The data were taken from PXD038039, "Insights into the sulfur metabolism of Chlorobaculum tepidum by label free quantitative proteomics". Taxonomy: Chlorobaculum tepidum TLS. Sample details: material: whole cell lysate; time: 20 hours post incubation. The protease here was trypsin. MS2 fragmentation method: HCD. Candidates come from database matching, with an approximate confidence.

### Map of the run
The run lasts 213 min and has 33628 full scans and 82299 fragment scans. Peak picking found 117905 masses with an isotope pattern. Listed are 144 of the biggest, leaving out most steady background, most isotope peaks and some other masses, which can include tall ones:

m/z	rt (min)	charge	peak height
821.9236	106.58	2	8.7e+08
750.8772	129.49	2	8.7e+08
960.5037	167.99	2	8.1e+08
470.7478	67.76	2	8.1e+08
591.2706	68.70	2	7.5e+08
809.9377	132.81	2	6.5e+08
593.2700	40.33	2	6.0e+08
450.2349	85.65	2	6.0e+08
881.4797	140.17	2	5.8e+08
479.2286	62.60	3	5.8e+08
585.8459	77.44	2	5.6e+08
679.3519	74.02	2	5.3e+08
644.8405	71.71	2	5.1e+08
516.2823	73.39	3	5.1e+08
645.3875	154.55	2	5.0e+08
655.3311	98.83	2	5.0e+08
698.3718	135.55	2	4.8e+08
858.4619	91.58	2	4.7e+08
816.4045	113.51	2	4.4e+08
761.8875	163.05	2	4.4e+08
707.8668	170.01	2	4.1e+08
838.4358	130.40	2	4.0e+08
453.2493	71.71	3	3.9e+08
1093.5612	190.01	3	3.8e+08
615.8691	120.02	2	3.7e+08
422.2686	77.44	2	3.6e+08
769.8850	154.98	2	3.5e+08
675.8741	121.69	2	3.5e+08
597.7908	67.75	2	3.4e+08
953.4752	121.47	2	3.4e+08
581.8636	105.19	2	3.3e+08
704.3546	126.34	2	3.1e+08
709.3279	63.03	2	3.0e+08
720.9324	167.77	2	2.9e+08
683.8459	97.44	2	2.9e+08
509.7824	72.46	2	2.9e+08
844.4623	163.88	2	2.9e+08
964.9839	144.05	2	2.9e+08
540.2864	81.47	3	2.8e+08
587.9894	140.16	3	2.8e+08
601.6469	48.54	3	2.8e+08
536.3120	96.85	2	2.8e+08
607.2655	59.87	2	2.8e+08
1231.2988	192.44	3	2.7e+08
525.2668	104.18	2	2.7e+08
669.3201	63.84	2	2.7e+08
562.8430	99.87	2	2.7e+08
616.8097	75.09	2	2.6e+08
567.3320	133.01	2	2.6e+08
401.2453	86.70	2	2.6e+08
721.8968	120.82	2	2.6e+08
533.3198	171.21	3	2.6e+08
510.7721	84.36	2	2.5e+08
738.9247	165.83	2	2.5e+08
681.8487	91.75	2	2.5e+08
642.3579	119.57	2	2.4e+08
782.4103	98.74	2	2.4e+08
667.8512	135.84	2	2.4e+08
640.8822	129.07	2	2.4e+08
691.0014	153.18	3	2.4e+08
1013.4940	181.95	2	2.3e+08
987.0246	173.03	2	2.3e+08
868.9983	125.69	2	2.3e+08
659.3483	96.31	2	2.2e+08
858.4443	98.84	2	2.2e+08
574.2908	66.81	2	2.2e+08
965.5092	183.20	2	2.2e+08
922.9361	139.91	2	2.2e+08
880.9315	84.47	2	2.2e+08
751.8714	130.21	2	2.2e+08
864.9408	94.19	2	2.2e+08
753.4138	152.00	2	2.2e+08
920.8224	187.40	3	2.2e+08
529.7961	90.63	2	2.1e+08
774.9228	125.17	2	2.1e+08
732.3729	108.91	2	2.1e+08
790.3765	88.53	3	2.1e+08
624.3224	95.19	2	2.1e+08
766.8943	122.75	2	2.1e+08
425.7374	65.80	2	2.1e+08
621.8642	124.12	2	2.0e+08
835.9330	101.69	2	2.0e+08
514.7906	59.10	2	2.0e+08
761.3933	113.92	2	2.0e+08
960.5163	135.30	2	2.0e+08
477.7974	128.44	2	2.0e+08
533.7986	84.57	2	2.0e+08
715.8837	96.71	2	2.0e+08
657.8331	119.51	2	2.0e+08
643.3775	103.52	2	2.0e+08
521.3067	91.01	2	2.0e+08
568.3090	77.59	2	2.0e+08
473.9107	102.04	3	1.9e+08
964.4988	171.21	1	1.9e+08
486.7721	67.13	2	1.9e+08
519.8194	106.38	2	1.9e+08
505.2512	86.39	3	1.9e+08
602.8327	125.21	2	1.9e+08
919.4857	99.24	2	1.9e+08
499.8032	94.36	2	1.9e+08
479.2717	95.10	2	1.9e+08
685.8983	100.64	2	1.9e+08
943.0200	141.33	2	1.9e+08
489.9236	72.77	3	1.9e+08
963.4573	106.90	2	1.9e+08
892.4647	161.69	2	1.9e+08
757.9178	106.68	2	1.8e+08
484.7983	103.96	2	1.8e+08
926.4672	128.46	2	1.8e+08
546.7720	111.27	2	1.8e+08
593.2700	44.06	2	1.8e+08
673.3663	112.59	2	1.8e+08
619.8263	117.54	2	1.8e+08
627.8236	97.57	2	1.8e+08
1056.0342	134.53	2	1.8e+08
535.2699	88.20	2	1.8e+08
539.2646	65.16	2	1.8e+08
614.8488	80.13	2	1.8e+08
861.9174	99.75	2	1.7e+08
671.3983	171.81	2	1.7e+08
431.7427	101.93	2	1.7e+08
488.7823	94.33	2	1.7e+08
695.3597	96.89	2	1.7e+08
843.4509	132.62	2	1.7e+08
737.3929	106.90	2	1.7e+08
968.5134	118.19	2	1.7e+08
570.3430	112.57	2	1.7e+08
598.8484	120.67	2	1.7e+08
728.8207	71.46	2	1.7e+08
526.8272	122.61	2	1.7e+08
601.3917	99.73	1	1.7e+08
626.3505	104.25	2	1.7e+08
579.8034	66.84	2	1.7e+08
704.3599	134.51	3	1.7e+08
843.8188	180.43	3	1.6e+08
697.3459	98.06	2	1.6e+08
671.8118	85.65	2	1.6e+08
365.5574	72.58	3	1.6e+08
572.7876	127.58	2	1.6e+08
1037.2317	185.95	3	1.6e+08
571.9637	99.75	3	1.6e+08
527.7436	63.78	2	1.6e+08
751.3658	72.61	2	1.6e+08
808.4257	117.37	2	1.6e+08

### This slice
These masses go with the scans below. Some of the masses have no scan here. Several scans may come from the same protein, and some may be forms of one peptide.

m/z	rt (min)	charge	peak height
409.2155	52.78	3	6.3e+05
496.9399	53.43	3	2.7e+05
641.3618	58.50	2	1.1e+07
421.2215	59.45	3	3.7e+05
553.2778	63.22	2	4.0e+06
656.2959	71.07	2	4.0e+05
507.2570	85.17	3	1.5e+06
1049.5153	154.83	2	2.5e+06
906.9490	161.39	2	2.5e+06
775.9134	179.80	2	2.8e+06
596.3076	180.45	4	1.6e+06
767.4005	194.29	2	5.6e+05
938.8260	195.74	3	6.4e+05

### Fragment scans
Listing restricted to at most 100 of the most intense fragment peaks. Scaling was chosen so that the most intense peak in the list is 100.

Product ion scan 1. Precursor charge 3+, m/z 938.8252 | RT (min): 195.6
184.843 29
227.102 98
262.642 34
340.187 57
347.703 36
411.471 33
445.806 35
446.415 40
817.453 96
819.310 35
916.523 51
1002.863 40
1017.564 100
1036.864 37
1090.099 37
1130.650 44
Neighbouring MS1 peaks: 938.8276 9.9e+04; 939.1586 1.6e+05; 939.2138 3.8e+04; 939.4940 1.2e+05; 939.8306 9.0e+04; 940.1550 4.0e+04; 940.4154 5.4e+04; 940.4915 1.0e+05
Leading candidate: ASGNEQQADALLPELFLTVNAISSGLR (confidence 60%); else another sequence or form (confidence 40%)
Source protein: Phosphoenolpyruvate carboxylase (ppc, Q8KBZ2), if the peptide is right
Interpreted peaks: 340.187 internal LPE; 817.453 y8; 916.523 y9; 1017.564 y10; 1130.650 y11

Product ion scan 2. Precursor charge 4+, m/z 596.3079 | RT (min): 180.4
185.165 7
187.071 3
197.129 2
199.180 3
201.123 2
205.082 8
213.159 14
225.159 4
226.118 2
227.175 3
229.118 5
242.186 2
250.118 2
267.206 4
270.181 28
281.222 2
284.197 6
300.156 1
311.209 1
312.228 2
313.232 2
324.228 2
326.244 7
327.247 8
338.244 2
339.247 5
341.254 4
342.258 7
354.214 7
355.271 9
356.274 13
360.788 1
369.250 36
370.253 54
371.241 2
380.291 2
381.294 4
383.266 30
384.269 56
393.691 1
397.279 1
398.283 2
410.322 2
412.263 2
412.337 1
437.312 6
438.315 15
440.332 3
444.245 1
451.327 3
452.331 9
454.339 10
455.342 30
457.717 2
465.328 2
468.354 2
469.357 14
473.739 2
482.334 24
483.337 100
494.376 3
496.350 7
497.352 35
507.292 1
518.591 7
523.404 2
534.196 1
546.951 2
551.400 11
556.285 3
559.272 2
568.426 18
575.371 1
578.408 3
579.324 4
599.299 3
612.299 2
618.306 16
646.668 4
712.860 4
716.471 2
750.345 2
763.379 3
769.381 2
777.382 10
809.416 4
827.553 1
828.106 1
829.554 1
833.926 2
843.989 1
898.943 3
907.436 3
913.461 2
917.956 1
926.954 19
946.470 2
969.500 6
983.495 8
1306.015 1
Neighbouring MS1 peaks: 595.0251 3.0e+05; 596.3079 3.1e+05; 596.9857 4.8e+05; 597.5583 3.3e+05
Leading candidate: LSDKDLHHPMLHEIEGIVLDA (confidence 90%)
Source protein: dTDP-4-dehydrorhamnose 3,5-epimerase (rfbC, Q8KFM0)
Interpreted peaks: 187.071 y2-H2O; 201.123 b2; 205.082 y2; 300.156 y3-H2O; 444.245 b4; 473.739 b8++; 518.591 b13+++; 556.285 b14+++; 559.272 b5; 599.299 b15+++; 618.306 b16+++; 712.860 b12++; 777.382 b13++; 809.416 b7; 833.926 b14++; 917.956 b16-H2O++; 926.954 b16++; 946.470 b8; 983.495 b17++

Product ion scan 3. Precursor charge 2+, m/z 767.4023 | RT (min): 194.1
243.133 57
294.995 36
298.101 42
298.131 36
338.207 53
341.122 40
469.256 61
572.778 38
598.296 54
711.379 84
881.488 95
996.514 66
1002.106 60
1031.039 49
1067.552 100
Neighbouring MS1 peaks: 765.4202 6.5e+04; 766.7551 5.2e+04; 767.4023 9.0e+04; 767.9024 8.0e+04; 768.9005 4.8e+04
Leading candidate: [Gln->pyro-Glu]-QLIEADGLLEFFR (confidence 99%)
Source protein: Phosphoenolpyruvate carboxylase (ppc, Q8KBZ2)
Interpreted peaks: 243.133 internal IE; 338.207 b3; 469.256 y3; 598.296 y4; 711.379 y5; 881.488 y7; 996.514 y8; 1067.552 y9

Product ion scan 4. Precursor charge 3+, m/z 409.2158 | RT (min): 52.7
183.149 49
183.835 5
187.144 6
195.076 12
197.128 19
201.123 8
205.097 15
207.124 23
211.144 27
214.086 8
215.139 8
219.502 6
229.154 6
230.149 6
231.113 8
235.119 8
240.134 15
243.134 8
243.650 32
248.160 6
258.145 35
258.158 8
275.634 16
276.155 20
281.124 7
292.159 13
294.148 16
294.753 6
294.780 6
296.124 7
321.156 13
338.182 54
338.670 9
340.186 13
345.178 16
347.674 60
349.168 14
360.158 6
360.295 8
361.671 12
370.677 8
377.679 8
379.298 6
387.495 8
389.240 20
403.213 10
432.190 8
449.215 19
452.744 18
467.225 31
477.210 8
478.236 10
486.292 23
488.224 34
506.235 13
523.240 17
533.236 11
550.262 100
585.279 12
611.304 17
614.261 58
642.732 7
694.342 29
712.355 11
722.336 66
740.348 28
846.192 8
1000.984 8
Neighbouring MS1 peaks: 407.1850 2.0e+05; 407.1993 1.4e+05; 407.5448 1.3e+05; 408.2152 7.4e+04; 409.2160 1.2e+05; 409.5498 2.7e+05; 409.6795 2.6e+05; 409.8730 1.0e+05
Leading candidate: EGYRPHPLEK (confidence 90%)
Source protein: Phosphoenolpyruvate carboxylase (ppc, Q8KBZ2)
Interpreted peaks: 243.650 y4++; 258.145 y2-H2O; 276.155 y2; 340.186 internal PLE; 361.671 b6-H2O++; 370.677 b6++; 389.240 y3; 403.213 parent-H2O+++; 486.292 y4; 488.224 b4-H2O; 506.235 b4; 585.279 b5-H2O; 712.355 a6; 722.336 b6-H2O; 740.348 b6

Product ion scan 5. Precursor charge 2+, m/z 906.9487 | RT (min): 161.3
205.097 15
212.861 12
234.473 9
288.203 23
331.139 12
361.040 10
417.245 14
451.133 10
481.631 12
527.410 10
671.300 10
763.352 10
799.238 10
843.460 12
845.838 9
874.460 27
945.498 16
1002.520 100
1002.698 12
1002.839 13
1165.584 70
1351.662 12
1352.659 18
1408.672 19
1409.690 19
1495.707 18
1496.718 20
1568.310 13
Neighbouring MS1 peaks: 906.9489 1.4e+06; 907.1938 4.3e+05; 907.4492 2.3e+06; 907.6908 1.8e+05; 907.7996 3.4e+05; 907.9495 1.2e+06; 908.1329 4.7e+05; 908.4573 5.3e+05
Leading candidate: FGISGWYGAGSALEELR (confidence 99%)
Source protein: Phosphoenolpyruvate carboxylase (ppc, Q8KBZ2)
Interpreted peaks: 205.097 b2; 288.203 y2; 331.139 internal SGW; 417.245 y3; 874.460 y8; 945.498 y9; 1002.520 y10; 1165.584 y11; 1351.662 y12; 1352.659 y12 13C; 1408.672 y13; 1495.707 y14; 1496.718 y14 13C

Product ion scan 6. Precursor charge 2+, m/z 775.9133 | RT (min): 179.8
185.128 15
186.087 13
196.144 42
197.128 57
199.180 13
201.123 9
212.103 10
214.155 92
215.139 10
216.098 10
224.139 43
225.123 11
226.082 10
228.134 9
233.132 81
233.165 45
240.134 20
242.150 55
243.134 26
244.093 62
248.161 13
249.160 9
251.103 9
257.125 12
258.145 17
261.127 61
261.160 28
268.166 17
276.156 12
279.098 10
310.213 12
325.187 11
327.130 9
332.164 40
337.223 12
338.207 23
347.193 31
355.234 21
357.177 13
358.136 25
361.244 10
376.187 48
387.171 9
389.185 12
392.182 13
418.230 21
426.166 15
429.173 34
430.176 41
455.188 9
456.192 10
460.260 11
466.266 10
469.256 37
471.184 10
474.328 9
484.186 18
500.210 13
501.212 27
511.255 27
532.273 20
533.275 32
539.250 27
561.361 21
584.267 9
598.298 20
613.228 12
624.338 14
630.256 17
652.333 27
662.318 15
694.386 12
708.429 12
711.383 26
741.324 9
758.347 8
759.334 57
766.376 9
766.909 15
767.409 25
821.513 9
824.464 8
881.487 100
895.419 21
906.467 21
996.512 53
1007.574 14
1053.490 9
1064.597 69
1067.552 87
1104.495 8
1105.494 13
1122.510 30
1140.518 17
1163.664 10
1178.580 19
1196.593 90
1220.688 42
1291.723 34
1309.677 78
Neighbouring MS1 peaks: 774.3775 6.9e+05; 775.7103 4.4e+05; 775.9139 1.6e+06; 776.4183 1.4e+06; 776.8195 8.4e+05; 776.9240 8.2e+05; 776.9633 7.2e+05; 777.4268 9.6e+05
Compared with scan 3, the neutral mass is about 17.02 Da heavier. Shared peaks include scan 3's y3, y4, y5, y7, y8 and y9. Moved by the same mass: scan 3's b3 to 355.234.
Leading candidate: QLIEADGLLEFFR (confidence 99%)
Source protein: Phosphoenolpyruvate carboxylase (ppc, Q8KBZ2)
Interpreted peaks: 214.155 a2; 224.139 b2-H2O; 225.123 b2-NH3; 242.150 b2; 244.093 internal ADG; 337.223 b3-H2O; 338.207 b3-NH3; 355.234 b3; 357.177 internal ADGL; 466.266 b4-H2O; 469.256 y3; 598.298 y4; 652.333 b6-H2O; 711.383 y5; 766.909 parent-H2O++; 767.409 parent-H2O++ 13C; 824.464 y6; 881.487 y7; 996.512 y8; 1067.552 y9; 1178.580 y10-H2O; 1196.593 y10; 1309.677 y11
Looks chimeric with: M[Oxidation]LAGVGGELFSLLTK/2 at m/z 776.43, with 248.161 y2; 261.127 b2; 332.164 b3; 361.244 y3; 389.185 b4; 474.328 y4; 561.361 y5; 708.429 y6; 821.513 y7; 1007.574 y9; 1064.597 y10; 1163.664 y11; 1220.688 y12; 1291.723 y13

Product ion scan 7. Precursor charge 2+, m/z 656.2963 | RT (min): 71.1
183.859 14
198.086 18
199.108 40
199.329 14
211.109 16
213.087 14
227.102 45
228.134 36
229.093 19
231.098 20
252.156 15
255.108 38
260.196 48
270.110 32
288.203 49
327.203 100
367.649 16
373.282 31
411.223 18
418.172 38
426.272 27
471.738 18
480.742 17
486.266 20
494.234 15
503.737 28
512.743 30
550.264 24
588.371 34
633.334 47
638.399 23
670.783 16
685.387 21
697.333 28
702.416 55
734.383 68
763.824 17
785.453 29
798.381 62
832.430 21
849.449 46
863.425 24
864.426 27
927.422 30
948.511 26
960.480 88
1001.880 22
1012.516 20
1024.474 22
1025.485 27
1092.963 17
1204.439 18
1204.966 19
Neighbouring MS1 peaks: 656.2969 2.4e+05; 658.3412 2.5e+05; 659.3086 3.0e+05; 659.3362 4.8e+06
Leading candidate: ATDPETFEVM[Oxidation]R (confidence 99%)
Source protein: Phosphoenolpyruvate carboxylase (ppc, Q8KBZ2)
Interpreted peaks: 270.110 b3-H2O; 480.742 y8-CH4SO++; 486.266 y4-CH4SO; 503.737 y8-H2O++; 512.743 y8++; 550.264 y4; 633.334 y5-CH4SO; 697.333 y5; 734.383 y6-CH4SO; 798.381 y6; 863.425 y7-CH4SO; 864.426 y7-CH4SO 13C; 927.422 y7; 960.480 y8-CH4SO; 1024.474 y8; 1025.485 y8 13C
Looks chimeric with: AGGNYM[Oxidation]NSQLIK/2 at m/z 656.32, with 260.196 y2; 373.282 y3; 588.371 y5; 702.416 y6; 849.449 y7; 1012.516 y8

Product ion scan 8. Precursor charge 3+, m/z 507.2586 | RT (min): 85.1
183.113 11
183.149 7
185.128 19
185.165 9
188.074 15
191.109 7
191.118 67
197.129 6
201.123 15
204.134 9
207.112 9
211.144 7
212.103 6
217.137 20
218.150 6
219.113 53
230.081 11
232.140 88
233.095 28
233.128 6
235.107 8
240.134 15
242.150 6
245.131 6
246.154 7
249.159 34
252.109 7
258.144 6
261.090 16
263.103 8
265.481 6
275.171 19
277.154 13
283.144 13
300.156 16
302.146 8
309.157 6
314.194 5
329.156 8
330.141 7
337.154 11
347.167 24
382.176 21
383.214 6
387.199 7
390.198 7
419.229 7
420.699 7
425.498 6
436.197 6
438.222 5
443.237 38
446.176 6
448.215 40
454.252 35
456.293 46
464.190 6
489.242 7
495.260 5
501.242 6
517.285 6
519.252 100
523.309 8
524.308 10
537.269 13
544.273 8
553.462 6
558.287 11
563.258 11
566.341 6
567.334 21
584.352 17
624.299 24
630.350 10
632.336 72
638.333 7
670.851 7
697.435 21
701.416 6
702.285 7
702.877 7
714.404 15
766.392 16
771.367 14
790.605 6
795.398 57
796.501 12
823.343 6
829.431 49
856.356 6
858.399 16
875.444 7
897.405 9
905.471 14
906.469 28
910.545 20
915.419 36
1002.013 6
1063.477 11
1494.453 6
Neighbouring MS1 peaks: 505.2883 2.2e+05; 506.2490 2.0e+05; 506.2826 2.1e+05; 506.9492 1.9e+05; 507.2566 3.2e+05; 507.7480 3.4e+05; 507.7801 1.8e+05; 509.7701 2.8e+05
Leading candidate: MEPDHNVIQPLAR (confidence 90%)
Source protein: DUF4130 domain-containing protein (CT0182, Q8KFY8)
Interpreted peaks: 233.095 a2; 246.154 y2; 261.090 b2; 456.293 y4; 524.308 y9++; 567.334 y5-NH3; 584.352 y5; 630.350 y11++; 697.435 y6; 796.501 y7; 823.343 b7; 910.545 y8
Looks chimeric with: VGSFSFDAGK/2 at m/z 507.75, with 204.134 y2; 275.171 y3; 390.198 y4; 537.269 y5; 624.299 y6; 771.367 y7; 858.399 y8; 915.419 y9

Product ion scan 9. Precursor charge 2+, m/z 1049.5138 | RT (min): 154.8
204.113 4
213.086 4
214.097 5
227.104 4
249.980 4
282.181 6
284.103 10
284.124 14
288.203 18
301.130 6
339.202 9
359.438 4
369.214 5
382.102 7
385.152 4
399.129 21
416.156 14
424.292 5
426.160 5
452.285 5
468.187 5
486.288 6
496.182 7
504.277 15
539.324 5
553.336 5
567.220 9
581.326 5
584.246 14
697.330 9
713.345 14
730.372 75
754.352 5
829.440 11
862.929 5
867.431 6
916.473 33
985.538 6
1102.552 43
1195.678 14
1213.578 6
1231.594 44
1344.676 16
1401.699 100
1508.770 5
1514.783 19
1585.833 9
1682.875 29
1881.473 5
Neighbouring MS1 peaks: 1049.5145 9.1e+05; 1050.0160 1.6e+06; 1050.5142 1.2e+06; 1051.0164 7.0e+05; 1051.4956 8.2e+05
Leading candidate: WNDPAIGIEWSVPESEIR (confidence 99%)
Source protein: dTDP-4-dehydrorhamnose 3,5-epimerase (rfbC, Q8KFM0)
Interpreted peaks: 213.086 internal DP; 227.104 internal PE; 282.181 internal PAI; 284.103 b2-NH3; 284.124 internal DPA; 288.203 y2; 301.130 b2; 339.202 internal PAIG; 399.129 b3-NH3; 416.156 b3; 452.285 internal PAIGI; 496.182 b4-NH3; 504.277 y4; 567.220 b5-NH3; 581.326 internal PAIGIE; 584.246 b5; 697.330 b6; 713.345 y6-NH3; 730.372 y6; 754.352 b7; 829.440 y7; 867.431 b8; 916.473 y8; 1102.552 y9; 1213.578 y10-H2O; 1231.594 y10; 1344.676 y11; 1401.699 y12; 1514.783 y13; 1585.833 y14; 1682.875 y15

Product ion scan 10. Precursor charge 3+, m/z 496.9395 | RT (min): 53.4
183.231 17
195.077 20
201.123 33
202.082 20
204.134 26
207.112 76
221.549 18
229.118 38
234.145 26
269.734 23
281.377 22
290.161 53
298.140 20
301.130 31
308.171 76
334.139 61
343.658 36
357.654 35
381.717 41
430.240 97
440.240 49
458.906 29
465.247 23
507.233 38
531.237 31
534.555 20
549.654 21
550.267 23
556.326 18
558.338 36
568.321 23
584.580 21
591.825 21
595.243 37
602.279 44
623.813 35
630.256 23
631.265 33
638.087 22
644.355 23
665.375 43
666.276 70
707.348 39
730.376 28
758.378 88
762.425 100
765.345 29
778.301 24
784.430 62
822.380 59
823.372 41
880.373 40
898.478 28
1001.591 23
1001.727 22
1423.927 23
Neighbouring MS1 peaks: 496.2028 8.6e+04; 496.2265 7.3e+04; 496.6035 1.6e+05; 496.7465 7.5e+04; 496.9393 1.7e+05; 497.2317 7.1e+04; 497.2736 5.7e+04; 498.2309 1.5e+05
Leading candidate: GLHYQKPPHVQGK (confidence 90%)
Source protein: dTDP-4-dehydrorhamnose 3,5-epimerase (rfbC, Q8KFM0)
Interpreted peaks: 204.134 y2; 290.161 b3-H2O; 308.171 b3; 381.717 y7++; 440.240 y11+++; 568.321 y5; 665.375 y6; 762.425 y7
Looks chimeric with: IKNSFNPEKPGTR/3 at m/z 496.60, with 430.240 y4; 558.338 y5; 784.430 y7; 898.478 y8

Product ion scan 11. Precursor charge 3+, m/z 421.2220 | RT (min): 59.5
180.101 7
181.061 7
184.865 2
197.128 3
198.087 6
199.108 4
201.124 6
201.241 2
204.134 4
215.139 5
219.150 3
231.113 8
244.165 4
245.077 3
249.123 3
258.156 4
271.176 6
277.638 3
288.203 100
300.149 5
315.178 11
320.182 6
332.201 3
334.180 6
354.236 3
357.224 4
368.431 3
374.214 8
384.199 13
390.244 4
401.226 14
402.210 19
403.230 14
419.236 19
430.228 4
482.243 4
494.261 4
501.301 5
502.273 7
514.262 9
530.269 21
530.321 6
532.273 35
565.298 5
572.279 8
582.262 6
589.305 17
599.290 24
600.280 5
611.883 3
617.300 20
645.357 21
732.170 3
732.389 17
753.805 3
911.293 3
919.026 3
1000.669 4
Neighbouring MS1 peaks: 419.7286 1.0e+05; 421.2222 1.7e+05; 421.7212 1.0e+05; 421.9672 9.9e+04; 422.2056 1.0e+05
Leading candidate: RTGSQSLEDLR (confidence 99%)
Source protein: Phosphoenolpyruvate carboxylase (ppc, Q8KBZ2)
Interpreted peaks: 201.124 internal SL; 245.077 internal ED; 258.156 b2; 271.176 y2-NH3; 288.203 y2; 300.149 b6-H2O++; 315.178 b3; 374.214 a4; 384.199 b4-H2O; 402.210 b4; 403.230 y3; 502.273 a5; 514.262 y4-H2O; 530.269 b5; 532.273 y4; 589.305 a6; 599.290 b6-H2O; 600.280 b6-NH3; 617.300 b6; 645.357 y5; 732.389 y6

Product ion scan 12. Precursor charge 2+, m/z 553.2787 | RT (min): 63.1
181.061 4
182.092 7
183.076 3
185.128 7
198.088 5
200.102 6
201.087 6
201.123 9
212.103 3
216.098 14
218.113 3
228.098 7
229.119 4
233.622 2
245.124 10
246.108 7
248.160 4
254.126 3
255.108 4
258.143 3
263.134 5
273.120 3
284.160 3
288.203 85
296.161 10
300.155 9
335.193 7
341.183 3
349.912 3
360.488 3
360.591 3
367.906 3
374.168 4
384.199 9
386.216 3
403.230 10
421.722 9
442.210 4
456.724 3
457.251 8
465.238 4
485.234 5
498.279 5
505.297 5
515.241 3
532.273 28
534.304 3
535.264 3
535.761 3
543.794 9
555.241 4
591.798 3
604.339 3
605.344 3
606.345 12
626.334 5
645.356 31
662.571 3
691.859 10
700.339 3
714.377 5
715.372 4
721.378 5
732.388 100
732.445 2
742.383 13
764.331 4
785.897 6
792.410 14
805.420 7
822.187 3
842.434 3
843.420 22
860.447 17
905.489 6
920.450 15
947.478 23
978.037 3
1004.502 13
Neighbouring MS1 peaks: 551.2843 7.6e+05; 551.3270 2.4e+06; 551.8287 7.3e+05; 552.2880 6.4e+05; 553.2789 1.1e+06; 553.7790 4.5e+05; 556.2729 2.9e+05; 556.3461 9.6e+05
Compared with scan 11, this peptide measures about 156.10 Da lighter. Shared peaks include scan 11's y2, y3, y4, y5 and y6. Moved by the same mass: scan 11's b4 to 246.108 (b3 here), b5 to 374.168 (b4 here).
Leading candidate: TGSQSLEDLR (confidence 99%)
Source protein: Phosphoenolpyruvate carboxylase (ppc, Q8KBZ2)
Interpreted peaks: 198.088 internal SQ-H2O; 201.123 internal SL; 216.098 internal SQ; 218.113 a3; 228.098 b3-H2O; 229.119 internal DL; 246.108 b3; 255.108 internal GSQ-H2O; 273.120 internal GSQ; 288.203 y2; 374.168 b4; 403.230 y3; 421.722 y7-H2O++; 465.238 y8-H2O++; 515.241 y4-NH3; 532.273 y4; 645.356 y5; 714.377 y6-H2O; 732.388 y6; 842.434 y7-H2O; 843.420 y7-NH3; 860.447 y7; 947.478 y8; 1004.502 y9
Looks chimeric with: QALADTGLSTK/2 at m/z 552.80, with 200.102 b2; 248.160 y2; 335.193 y3; 505.297 y5; 606.345 y6; 792.410 y8; 905.489 y9

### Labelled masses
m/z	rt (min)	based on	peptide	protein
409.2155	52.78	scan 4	EGYRPHPLEK	ppc
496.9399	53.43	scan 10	GLHYQKPPHVQGK	rfbC
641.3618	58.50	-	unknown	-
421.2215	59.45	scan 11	RTGSQSLEDLR	ppc
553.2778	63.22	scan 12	TGSQSLEDLR	ppc
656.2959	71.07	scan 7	ATDPETFEVM[Oxidation]R	ppc
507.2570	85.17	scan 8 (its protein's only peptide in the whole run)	MEPDHNVIQPLAR	DUF4130 domain-containing protein (Q8KFY8) (rests on one peptide)
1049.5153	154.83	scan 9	WNDPAIGIEWSVPESEIR	rfbC
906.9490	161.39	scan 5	FGISGWYGAGSALEELR	ppc
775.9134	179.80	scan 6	QLIEADGLLEFFR	ppc
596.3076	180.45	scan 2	LSDKDLHHPMLHEIEGIVLDA	rfbC
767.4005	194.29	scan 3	[Gln->pyro-Glu]-QLIEADGLLEFFR	ppc
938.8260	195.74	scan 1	ASGNEQQADALLPELFLTVNAISSGLR (uncertain)	ppc, if the peptide is right

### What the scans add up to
- Scans 2, 9 and 10: 3 peptides of dTDP-4-dehydrorhamnose 3,5-epimerase (rfbC, Q8KFM0). These scans cover residues 59-71 and 147-185 of its 185 residues.
- Scans 3, 4, 5, 6, 7, 11 and 12: 6 peptides of Phosphoenolpyruvate carboxylase (ppc, Q8KBZ2). These scans cover residues 675-684, 699-711, 731-741 and 754-781 of its 914 residues. Scan 1 may belong here too.